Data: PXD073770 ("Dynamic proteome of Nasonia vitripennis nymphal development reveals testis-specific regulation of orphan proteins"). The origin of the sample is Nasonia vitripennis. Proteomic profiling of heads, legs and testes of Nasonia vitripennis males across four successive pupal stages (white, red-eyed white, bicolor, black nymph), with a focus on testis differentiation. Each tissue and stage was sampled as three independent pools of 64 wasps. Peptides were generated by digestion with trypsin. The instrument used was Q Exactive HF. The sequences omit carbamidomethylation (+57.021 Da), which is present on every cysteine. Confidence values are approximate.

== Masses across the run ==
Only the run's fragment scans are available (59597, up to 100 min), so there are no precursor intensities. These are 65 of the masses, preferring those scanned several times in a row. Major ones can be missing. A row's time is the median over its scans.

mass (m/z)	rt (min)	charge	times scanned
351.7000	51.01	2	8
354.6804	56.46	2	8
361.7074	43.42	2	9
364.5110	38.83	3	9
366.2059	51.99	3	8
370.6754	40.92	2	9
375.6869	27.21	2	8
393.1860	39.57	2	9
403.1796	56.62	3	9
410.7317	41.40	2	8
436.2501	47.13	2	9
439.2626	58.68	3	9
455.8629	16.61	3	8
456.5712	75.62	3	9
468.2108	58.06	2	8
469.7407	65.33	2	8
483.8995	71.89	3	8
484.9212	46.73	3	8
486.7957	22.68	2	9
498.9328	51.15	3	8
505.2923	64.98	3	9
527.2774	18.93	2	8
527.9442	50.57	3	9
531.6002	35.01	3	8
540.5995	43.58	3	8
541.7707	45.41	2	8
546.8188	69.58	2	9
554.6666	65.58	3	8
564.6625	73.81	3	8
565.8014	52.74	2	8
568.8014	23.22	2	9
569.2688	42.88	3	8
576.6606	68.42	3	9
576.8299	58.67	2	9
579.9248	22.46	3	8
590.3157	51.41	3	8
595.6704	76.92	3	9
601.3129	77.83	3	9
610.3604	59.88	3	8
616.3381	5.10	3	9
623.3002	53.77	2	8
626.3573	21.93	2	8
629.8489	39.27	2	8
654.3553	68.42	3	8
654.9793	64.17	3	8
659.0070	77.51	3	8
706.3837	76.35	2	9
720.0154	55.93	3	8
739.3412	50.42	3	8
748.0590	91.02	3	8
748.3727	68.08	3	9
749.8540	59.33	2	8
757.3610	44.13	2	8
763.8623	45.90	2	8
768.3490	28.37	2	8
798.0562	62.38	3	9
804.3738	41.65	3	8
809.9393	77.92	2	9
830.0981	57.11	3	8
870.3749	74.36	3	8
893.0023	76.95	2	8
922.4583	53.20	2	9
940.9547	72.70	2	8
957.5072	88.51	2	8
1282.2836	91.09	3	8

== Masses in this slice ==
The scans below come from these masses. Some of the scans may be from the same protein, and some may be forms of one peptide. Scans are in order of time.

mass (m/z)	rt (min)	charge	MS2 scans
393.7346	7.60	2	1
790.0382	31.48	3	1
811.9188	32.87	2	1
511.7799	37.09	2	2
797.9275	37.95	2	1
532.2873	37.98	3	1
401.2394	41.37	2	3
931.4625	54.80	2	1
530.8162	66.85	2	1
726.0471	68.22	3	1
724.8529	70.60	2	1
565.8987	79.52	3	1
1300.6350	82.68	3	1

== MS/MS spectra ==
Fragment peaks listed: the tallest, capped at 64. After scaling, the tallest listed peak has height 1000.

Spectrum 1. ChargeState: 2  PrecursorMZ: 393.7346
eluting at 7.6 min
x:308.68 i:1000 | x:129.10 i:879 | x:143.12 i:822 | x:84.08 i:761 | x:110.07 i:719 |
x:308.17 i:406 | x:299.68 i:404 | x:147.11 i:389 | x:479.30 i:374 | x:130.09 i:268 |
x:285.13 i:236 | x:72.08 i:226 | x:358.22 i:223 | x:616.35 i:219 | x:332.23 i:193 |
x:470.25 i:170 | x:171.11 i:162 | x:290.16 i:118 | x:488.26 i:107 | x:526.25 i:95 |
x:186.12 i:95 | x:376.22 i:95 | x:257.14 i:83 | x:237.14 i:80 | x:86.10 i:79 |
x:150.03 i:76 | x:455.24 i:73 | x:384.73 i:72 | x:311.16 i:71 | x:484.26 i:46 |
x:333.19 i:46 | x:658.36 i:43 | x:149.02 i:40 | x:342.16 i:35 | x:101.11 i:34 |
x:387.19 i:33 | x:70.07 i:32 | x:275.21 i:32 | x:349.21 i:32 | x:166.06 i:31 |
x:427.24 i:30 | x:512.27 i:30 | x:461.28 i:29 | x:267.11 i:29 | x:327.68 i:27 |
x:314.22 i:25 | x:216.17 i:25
Labelled peaks: y1 = 147.11, y2 = 275.21, y3 = 332.23, y4 = 479.30, y5 = 616.35, y5^2+ = 308.68, y6^2+ = 358.22, b2 = 171.11, b3 = 308.17, b4 = 455.24, y1-H2O = 129.10, y1-NH3 = 130.09, y3-H2O = 314.22, y4-H2O = 461.28, b3-H2O = 290.16, a2 = 143.12, a4 = 427.24, prec-H2O^2+ = 384.73, int GK = 186.12, int VH = 237.14, int HF-CO = 257.14, int HF = 285.13, int FGK = 333.19, int HFG = 342.16, int HFGK = 470.25, imm(V) = 72.08, imm(K-NH3) = 84.08, imm(K) = 101.11, imm(H) = 110.07
Sequences that fit:
1) AVHFGKK (99%)
Protein: Transaldolase (100115508, A0A7M7H4K4)

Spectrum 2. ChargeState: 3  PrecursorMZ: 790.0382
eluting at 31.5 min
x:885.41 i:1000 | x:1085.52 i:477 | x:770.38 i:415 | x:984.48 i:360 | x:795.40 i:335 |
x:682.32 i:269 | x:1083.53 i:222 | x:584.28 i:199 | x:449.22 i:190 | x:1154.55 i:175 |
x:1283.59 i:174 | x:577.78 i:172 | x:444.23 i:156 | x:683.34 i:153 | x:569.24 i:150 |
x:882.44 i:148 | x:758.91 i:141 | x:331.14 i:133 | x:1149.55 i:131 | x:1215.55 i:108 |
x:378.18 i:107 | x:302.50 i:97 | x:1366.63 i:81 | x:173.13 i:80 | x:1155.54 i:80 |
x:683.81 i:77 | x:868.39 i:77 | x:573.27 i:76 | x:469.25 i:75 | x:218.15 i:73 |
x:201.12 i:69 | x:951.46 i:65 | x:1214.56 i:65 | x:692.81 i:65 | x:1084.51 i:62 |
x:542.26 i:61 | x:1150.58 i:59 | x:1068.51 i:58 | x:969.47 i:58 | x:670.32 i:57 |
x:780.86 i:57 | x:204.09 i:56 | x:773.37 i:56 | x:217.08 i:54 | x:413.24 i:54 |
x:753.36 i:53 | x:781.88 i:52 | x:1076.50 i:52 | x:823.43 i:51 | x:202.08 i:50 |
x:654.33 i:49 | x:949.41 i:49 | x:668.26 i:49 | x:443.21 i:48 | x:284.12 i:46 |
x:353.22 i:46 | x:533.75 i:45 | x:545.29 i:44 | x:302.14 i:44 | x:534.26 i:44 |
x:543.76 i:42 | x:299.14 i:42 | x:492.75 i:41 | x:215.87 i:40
Labelled peaks: y2 = 218.15, y4 = 469.25, y5 = 584.28, y6 = 683.34, y7 = 770.38, y8 = 885.41, y8^2+ = 443.21, y9 = 984.48, y9^2+ = 492.75, y10 = 1085.52, y11 = 1214.56, y20^2+ = 1076.50, b2 = 217.08, b5 = 569.24, b6 = 682.32, b7 = 795.40, b8 = 882.44, b9 = 969.47, b10 = 1083.53, b10^2+ = 542.26, b11 = 1154.55, b11^2+ = 577.78, b12 = 1283.59, b13^2+ = 692.81, y2-NH3 = 201.12, y7-NH3 = 753.36, y8-NH3 = 868.39, y10-NH3 = 1068.51, y10-H2O^2+ = 534.26, b9-H2O = 951.46, b10-NH3^2+ = 533.75, b13-H2O = 1366.63, b13-H2O^2+ = 683.81, int AET-H2O = 284.12, int AET = 302.14
Sequences that fit:
1) SETNHIISSNAETVDSVDNHAK (99%)
Protein: Centrosome-associated zinc finger protein CP190 (A0A7M7QM03)

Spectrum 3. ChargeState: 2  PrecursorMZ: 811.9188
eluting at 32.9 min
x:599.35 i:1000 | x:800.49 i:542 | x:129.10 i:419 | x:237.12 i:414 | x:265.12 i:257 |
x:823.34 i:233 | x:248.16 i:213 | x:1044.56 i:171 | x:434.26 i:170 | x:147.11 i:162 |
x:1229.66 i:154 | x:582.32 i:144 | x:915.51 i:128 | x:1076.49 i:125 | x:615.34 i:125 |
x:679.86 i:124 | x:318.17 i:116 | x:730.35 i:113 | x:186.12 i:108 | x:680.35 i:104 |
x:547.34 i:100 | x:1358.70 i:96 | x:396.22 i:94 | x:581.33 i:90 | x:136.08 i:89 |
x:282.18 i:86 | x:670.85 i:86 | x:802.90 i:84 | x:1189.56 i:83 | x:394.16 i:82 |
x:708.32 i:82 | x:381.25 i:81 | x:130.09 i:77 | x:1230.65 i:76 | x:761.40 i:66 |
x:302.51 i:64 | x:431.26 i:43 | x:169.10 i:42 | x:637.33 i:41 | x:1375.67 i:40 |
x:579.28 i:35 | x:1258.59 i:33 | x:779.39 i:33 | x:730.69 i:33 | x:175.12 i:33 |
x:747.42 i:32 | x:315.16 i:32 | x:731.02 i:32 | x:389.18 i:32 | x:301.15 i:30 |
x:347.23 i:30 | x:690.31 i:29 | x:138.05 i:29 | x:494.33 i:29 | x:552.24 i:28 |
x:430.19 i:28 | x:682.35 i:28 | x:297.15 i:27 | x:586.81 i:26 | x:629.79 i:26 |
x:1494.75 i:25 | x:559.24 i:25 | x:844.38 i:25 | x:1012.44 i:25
Labelled peaks: y1 = 147.11, y2 = 248.16, y3 = 347.23, y4 = 434.26, y5 = 547.34, y8 = 800.49, y9 = 915.51, y10 = 1044.56, y12 = 1229.66, y12^2+ = 615.34, y13 = 1358.70, y13^2+ = 679.86, y14^2+ = 761.40, b2 = 265.12, b3 = 394.16, b5 = 579.28, b6 = 708.32, b7 = 823.34, b10 = 1076.49, b11 = 1189.56, b13 = 1375.67, y1-H2O = 129.10, y1-NH3 = 130.09, y13-H2O^2+ = 670.85, b6-H2O = 690.31, b12-H2O = 1258.59, b12-H2O^2+ = 629.79, b14-NH3^2+ = 730.35, a2 = 237.12, int GK = 186.12, int EGK-H2O = 297.15, int EGK = 315.16, int GKED = 430.19, imm(Y) = 136.08
Sequences that fit:
1) TYEGKEDPGVISVTK (99%)
Protein: Transaldolase (100115508, A0A7M7H4K4)

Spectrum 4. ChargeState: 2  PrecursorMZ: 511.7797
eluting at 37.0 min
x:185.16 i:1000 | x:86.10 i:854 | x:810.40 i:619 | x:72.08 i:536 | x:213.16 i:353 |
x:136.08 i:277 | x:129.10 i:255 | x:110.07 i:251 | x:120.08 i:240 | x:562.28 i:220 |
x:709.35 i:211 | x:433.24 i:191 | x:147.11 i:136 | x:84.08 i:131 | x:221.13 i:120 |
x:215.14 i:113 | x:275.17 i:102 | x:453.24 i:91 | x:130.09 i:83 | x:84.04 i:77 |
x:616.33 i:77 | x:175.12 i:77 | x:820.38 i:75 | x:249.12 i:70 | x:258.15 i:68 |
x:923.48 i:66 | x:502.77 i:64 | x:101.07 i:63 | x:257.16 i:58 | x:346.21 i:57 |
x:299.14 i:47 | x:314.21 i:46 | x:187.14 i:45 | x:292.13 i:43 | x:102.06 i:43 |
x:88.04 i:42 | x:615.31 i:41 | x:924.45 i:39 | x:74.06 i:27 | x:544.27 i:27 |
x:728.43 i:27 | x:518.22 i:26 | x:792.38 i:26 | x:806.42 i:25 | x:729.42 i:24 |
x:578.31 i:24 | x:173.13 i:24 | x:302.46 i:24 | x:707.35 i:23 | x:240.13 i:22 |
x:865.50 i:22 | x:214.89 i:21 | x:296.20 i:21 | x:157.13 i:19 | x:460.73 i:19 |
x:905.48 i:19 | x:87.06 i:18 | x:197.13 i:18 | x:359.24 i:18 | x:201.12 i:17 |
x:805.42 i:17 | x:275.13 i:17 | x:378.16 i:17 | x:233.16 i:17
Labelled peaks: y1 = 147.11, y2 = 275.17, y3 = 346.21, y4 = 433.24, y5 = 562.28, y6 = 709.35, y7 = 810.40, y8 = 923.48, b2 = 213.16, b3 = 314.21, y1-H2O = 129.10, y1-NH3 = 130.09, y2-H2O = 257.16, y2-NH3 = 258.15, y5-H2O = 544.27, y7-H2O = 792.38, y8-H2O = 905.48, y8-H2O^2+ = 453.24, b3-H2O = 296.20, a2 = 185.16, prec-H2O^2+ = 502.77, int LT-CO = 187.14, int LT-H2O = 197.13, int LT = 215.14, int TF-CO = 221.13, int TF = 249.12, int TFE = 378.16, imm(V) = 72.08, imm(T) = 74.06, imm(E-H2O) = 84.04, imm(K-NH3) = 84.08, imm(L/I) = 86.10, imm(Q) = 101.07, imm(E) = 102.06, imm(F) = 120.08
Sequences that fit:
1) VLTFESAQK (99%)
Protein: Transaldolase (100115508, A0A7M7H4K4)

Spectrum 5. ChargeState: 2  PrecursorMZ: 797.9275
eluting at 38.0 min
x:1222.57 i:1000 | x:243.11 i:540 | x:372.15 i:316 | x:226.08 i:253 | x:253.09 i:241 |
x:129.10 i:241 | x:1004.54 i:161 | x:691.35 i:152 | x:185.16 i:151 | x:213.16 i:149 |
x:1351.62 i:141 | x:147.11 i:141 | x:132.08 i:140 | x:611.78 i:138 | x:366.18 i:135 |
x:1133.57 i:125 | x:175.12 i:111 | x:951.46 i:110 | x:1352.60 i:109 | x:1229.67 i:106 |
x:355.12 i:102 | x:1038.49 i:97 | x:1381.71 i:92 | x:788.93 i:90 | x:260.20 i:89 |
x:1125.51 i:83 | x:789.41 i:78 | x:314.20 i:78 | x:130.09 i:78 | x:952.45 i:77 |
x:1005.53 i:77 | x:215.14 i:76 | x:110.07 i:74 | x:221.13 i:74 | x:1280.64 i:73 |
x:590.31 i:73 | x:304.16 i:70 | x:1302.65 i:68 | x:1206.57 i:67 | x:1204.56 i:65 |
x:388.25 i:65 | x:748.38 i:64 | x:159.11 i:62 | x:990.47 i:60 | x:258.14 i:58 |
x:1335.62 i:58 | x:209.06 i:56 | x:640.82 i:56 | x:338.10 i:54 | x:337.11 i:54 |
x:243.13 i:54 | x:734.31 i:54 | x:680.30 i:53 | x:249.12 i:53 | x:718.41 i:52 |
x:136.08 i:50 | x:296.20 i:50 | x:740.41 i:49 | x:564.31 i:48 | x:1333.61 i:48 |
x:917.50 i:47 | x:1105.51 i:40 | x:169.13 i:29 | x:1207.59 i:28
Labelled peaks: y1 = 147.11, y3 = 388.25, y6 = 718.41, y8 = 917.50, y10 = 1133.57, y11 = 1280.64, y11^2+ = 640.82, y12 = 1381.71, y12^2+ = 691.35, b2 = 213.16, b3 = 314.20, b5 = 590.31, b7 = 748.38, b9 = 1004.54, y1-H2O = 129.10, y1-NH3 = 130.09, y2-NH3 = 258.14, b3-H2O = 296.20, b12-NH3 = 1302.65, a2 = 185.16
Sequences that fit:
1) VLTFESAQKSDLQK as its M+1 isotope (99%)
Protein: Transaldolase (100115508, A0A7M7H4K4)

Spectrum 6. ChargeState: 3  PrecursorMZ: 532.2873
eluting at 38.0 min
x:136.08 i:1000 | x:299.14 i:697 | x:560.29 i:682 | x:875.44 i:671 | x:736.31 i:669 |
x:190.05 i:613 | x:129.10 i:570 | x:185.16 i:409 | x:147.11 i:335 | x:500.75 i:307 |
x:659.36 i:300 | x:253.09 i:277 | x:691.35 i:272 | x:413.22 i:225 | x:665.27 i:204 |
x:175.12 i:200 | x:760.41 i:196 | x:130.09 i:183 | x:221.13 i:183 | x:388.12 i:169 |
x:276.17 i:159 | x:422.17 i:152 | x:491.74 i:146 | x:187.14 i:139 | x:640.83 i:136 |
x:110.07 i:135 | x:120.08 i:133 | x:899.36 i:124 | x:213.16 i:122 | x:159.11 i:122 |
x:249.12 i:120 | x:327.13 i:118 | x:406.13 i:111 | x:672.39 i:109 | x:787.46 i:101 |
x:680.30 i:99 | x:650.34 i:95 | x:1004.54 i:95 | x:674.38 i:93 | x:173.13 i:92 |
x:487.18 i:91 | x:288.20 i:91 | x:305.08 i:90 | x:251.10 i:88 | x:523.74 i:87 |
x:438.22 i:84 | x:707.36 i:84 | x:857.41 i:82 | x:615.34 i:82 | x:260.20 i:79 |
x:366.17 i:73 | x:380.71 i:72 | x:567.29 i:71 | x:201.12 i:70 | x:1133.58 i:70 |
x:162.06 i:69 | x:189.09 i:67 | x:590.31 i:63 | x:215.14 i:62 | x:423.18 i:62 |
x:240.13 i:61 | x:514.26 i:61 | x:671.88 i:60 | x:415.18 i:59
Labelled peaks: y1 = 147.11, y10 = 1133.58, y10^2+ = 567.29, y11^2+ = 640.83, y12^2+ = 691.35, b2 = 213.16, b5 = 590.31, b9 = 1004.54, y1-H2O = 129.10, y1-NH3 = 130.09, a2 = 185.16, imm(F) = 120.08
Sequences that fit:
1) VLTFESAQKSDLQK as its M+1 isotope (85%)
2) something unlisted (15%)
Protein: Transaldolase (100115508, A0A7M7H4K4)

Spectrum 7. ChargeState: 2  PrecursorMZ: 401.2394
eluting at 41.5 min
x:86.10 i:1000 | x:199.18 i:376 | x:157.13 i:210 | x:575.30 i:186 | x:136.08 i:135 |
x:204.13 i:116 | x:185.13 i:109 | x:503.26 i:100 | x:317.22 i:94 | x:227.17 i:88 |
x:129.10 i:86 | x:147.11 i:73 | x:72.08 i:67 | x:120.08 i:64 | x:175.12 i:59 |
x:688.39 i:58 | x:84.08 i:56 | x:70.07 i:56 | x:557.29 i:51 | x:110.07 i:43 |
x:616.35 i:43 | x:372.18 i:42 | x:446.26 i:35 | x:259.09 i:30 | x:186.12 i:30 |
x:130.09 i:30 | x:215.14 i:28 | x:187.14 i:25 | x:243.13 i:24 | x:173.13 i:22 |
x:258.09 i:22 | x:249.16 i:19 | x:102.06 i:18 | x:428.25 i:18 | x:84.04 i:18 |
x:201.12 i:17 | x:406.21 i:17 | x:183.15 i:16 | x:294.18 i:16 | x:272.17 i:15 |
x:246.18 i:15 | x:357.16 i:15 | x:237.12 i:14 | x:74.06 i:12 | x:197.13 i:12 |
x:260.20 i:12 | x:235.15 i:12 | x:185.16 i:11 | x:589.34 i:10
Labelled peaks: y1 = 147.11, y2 = 204.13, y3 = 317.22, y4 = 446.26, y5 = 575.30, y6 = 688.39, b2 = 227.17, y1-H2O = 129.10, y1-NH3 = 130.09, y2-H2O = 186.12, y4-H2O = 428.25, y5-H2O = 557.29, a2 = 199.18, int LE-CO = 215.14, int LE = 243.13, int EE = 259.09, int LEE = 372.18, imm(E-H2O) = 84.04, imm(K-NH3) = 84.08, imm(L/I) = 86.10, imm(E) = 102.06
Sequences that fit:
1) LLEELGK (98%)
Protein: Transaldolase (100115508, A0A7M7H4K4)

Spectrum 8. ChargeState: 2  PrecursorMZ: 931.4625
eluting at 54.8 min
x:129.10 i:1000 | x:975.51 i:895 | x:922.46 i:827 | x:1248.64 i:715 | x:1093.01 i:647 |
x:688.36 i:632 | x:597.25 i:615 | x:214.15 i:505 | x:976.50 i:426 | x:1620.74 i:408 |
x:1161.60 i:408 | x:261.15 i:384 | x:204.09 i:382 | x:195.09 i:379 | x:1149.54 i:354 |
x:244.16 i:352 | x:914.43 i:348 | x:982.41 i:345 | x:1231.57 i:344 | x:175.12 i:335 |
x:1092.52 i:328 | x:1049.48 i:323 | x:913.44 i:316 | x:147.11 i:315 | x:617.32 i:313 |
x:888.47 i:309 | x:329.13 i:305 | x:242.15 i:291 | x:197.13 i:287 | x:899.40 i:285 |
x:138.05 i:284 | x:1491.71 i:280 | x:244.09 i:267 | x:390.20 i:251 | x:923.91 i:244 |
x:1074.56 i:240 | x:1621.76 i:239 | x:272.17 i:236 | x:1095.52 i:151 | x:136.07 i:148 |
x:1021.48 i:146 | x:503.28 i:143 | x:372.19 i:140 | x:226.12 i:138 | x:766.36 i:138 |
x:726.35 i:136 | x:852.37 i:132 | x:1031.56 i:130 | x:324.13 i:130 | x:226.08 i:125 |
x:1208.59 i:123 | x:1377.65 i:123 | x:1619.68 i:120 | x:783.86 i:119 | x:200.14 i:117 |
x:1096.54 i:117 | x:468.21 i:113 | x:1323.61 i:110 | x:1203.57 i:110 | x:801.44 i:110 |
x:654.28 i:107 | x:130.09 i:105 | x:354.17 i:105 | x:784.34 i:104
Labelled peaks: y1 = 147.11, y2 = 261.15, y3 = 390.20, y4 = 503.28, y5 = 617.32, y6 = 688.36, y7 = 801.44, y8 = 888.47, y9 = 975.51, y10 = 1074.56, y11 = 1161.60, y12 = 1248.64, y13 = 1377.65, y14 = 1491.71, y15 = 1620.74, b2 = 242.15, y1-H2O = 129.10, y1-NH3 = 130.09, y3-H2O = 372.19, b3-NH3 = 354.17, b4-NH3 = 468.21, b5-NH3 = 597.25, a2 = 214.15, prec-H2O^2+ = 922.46, int EN-H2O = 226.08, int EN = 244.09
Sequences that fit:
1) QLENESSVSSIANLENK (99%)
Protein: Centrosome-associated zinc finger protein CP190 (A0A7M7QM03)

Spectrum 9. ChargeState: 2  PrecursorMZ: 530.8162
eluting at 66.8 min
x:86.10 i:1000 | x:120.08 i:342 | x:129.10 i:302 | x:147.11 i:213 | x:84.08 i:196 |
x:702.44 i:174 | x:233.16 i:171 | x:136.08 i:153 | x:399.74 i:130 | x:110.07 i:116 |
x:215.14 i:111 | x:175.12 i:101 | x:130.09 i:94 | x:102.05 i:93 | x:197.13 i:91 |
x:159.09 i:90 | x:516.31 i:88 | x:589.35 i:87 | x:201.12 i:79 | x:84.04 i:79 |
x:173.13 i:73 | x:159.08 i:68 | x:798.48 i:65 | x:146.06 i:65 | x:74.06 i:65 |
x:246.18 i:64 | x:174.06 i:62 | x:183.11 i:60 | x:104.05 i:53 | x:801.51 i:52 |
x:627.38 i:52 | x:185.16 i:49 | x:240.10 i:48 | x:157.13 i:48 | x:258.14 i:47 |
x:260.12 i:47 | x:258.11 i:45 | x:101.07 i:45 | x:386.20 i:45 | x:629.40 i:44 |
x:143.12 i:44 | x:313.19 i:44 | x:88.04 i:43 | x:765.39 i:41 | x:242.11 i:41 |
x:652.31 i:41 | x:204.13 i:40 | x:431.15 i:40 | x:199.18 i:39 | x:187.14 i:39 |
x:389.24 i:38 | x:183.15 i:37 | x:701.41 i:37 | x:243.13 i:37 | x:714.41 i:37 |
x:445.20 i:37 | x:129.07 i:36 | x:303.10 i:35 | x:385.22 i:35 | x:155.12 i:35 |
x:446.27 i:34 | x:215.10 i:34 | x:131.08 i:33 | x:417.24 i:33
Labelled peaks: y1 = 147.11, y3 = 389.24, y5 = 589.35, y6 = 702.44, y7 = 801.51, b2 = 159.08, b3 = 260.12, y1-H2O = 129.10, y1-NH3 = 130.09, y2-H2O = 258.14, b3-H2O = 242.11, a1 = 74.06, a2 = 131.08, imm(E-H2O) = 84.04, imm(K-NH3) = 84.08, imm(L/I) = 86.10, imm(E) = 102.05
Sequences that fit:
1) TGTVLSILEK (99%)
Protein: RNB domain-containing protein (100122391, A0A7M7HER5)

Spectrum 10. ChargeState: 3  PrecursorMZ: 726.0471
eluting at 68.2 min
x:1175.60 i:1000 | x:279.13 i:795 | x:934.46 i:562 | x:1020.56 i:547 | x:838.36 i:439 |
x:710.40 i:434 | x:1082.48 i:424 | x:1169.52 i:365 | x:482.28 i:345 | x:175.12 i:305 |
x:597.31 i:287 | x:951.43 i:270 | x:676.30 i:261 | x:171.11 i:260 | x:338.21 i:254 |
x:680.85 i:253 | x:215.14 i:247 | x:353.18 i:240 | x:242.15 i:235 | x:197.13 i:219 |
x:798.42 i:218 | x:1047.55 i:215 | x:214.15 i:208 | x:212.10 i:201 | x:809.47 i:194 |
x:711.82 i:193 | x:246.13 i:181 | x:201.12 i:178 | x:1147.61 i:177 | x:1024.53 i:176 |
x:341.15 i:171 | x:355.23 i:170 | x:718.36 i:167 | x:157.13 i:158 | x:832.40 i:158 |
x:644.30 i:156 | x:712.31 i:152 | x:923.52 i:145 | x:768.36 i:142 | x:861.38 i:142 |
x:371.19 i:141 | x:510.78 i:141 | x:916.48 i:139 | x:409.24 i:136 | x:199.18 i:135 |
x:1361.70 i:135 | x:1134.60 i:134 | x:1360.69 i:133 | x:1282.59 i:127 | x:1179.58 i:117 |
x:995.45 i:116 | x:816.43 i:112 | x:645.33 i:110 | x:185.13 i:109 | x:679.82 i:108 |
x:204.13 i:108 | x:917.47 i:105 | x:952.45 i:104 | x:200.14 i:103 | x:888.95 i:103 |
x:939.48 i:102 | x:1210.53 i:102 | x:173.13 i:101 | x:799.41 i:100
Labelled peaks: y1 = 175.12, y4 = 482.28, y5 = 597.31, y6 = 710.40, y7 = 809.47, y8 = 923.52, y9 = 1020.56, y9^2+ = 510.78, y10 = 1134.60, y12 = 1360.69, y12^2+ = 680.85, y18^2+ = 1024.53, b2 = 242.15, b3 = 355.23, b7 = 816.43, b3-NH3 = 338.21, b4-NH3 = 409.24, b7-H2O = 798.42, b7-NH3 = 799.41, a2 = 214.15, int QDP = 341.15, y12 13C = 1361.70
Sequences that fit:
1) QLLAFQDPENPNVIDGHIR (90%)
Protein: RNB domain-containing protein (100122391, A0A7M7HER5)

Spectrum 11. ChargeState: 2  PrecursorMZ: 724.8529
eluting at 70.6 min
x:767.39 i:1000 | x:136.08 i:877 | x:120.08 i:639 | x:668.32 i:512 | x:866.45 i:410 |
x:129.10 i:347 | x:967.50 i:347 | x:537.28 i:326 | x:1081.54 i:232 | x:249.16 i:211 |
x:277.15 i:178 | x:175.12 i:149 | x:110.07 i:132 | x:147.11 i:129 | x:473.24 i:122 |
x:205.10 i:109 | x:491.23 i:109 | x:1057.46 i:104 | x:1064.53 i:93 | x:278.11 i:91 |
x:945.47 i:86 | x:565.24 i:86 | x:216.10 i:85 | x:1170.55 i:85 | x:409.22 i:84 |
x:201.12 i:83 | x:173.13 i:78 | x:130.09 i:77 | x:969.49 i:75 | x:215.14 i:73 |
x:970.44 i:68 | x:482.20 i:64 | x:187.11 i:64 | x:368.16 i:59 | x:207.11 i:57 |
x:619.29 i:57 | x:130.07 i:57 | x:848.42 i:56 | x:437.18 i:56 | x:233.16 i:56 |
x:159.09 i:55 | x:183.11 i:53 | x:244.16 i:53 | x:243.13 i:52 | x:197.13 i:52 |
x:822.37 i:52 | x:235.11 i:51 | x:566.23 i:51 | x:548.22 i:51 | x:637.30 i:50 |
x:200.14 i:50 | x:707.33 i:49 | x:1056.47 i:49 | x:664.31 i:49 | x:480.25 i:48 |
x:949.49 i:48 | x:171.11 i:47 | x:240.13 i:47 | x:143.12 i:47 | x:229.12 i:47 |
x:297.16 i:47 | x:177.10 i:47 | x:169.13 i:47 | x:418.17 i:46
Labelled peaks: y1 = 175.12, y3 = 409.22, y4 = 480.25, y5 = 537.28, y6 = 668.32, y7 = 767.39, y8 = 866.45, y9 = 967.50, y10 = 1081.54, b2 = 205.10, b3 = 368.16, b4 = 482.20, y9-H2O = 949.49, y10-NH3 = 1064.53, b5-H2O = 565.24, b5-NH3 = 566.23, b6-H2O = 664.31, a2 = 177.10, int TV-CO = 173.13, int TV-H2O = 183.11, int TV = 201.12, int SF-CO = 207.11, int NT = 216.10, int SF = 235.11, int YN = 278.11, imm(F) = 120.08, imm(Y) = 136.08
Sequences that fit:
1) FGYNTVVMGASFR (99%)
Protein: Transaldolase (100115508, A0A7M7H4K4)

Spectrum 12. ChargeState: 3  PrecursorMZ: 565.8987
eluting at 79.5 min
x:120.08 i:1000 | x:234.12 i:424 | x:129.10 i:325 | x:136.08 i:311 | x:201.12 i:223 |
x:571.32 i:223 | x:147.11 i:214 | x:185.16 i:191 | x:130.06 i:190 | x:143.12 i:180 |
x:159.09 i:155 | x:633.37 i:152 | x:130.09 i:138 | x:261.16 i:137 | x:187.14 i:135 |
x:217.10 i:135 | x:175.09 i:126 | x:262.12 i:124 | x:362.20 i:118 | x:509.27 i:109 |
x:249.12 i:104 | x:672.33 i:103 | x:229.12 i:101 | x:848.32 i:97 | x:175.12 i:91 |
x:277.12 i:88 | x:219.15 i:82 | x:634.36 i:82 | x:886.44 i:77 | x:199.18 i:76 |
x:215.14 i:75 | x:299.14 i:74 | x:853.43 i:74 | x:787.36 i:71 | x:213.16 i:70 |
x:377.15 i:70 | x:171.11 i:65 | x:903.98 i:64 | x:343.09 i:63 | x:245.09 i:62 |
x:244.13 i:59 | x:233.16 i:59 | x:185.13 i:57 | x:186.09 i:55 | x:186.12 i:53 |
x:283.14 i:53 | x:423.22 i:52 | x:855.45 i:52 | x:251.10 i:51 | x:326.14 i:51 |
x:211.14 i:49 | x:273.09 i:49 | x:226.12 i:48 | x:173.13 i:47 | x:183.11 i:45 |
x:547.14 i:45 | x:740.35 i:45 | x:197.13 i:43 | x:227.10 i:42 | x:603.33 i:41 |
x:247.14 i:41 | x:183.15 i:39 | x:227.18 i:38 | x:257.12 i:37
Labelled peaks: -
Sequences that fit: no peptide assigned

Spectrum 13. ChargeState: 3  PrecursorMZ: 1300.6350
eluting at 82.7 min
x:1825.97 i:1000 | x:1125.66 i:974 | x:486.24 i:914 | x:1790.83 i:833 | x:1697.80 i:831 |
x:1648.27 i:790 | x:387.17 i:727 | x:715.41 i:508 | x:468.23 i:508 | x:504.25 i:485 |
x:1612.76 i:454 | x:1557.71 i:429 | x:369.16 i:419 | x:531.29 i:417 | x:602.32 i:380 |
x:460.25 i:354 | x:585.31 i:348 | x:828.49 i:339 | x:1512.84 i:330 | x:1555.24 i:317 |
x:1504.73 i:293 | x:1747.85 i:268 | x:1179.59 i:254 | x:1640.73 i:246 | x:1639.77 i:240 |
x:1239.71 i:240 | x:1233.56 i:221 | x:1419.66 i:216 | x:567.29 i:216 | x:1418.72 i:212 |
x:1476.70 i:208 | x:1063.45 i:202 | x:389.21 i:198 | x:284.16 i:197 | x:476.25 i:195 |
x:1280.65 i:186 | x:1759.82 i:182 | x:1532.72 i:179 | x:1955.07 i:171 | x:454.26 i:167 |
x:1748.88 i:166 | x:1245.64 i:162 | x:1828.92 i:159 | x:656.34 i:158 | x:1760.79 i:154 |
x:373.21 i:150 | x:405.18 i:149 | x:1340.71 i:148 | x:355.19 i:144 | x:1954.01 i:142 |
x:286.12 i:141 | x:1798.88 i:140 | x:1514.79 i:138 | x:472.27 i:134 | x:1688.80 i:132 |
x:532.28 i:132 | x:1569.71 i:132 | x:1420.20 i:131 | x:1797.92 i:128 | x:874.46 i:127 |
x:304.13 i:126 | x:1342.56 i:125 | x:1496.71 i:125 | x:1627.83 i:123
Labelled peaks: y3 = 389.21, y4 = 460.25, y5 = 531.29, y6 = 602.32, y7 = 715.41, y8 = 828.49, y11 = 1125.66, y12 = 1239.71, y15 = 1512.84, y18 = 1825.97, y24^2+ = 1280.65, y26^2+ = 1418.72, y28^2+ = 1504.73, y29^2+ = 1555.24, y30^2+ = 1612.76, y31^2+ = 1648.27, y32^2+ = 1697.80, y34^2+ = 1797.92, b3 = 304.13, b4 = 405.18, b5 = 504.25, y32-H2O^2+ = 1688.80, b3-H2O = 286.12, b4-H2O = 387.17, b5-H2O = 486.24, b6-H2O = 585.31, b7-H2O = 656.34, b31-H2O^2+ = 1639.77, a5 = 476.25
Sequences that fit:
1) AMTTVVADTGDFEAMEQFKPTDATTNPSLILAAANQK as its M+2 isotope (99%)
Protein: Transaldolase (100115508, A0A7M7H4K4)

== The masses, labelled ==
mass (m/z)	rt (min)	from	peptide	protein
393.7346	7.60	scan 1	AVHFGKK	Transaldolase (A0A7M7H4K4)
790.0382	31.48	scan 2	SETNHIISSNAETVDSVDNHAK	Centrosome-associated zinc finger protein CP190 (A0A7M7QM03)
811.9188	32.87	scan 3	TYEGKEDPGVISVTK	Transaldolase (A0A7M7H4K4)
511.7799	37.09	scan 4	VLTFESAQK	Transaldolase (A0A7M7H4K4)
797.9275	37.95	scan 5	VLTFESAQKSDLQK as its M+1 isotope	Transaldolase (A0A7M7H4K4)
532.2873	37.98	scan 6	VLTFESAQKSDLQK as its M+1 isotope	Transaldolase (A0A7M7H4K4)
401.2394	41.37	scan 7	LLEELGK	Transaldolase (A0A7M7H4K4)
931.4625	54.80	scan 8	QLENESSVSSIANLENK	Centrosome-associated zinc finger protein CP190 (A0A7M7QM03)
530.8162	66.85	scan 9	TGTVLSILEK	RNB domain-containing protein (A0A7M7HER5)
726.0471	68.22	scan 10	QLLAFQDPENPNVIDGHIR	RNB domain-containing protein (A0A7M7HER5)
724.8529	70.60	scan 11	FGYNTVVMGASFR	Transaldolase (A0A7M7H4K4)
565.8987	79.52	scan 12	no label	-
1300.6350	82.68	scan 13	AMTTVVADTGDFEAMEQFKPTDATTNPSLILAAANQK as its M+2 isotope	Transaldolase (A0A7M7H4K4)

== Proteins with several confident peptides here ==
- Scans 1, 3, 4, 5, 6, 7, 11 and 13: 7 peptides of Transaldolase (100115508, A0A7M7H4K4). These scans cover residues 20-56, 65-71, 205-219, 227-239, 287-293 and 301-314 of its 360 residues.
- Scans 2 and 8: 2 peptides of Centrosome-associated zinc finger protein CP190 (A0A7M7QM03). These scans cover residues 334-355 and 645-661 of its 794 residues.
- Scans 9 and 10: 2 peptides of RNB domain-containing protein (100122391, A0A7M7HER5). These scans cover residues 256-274 and 332-341 of its 961 residues.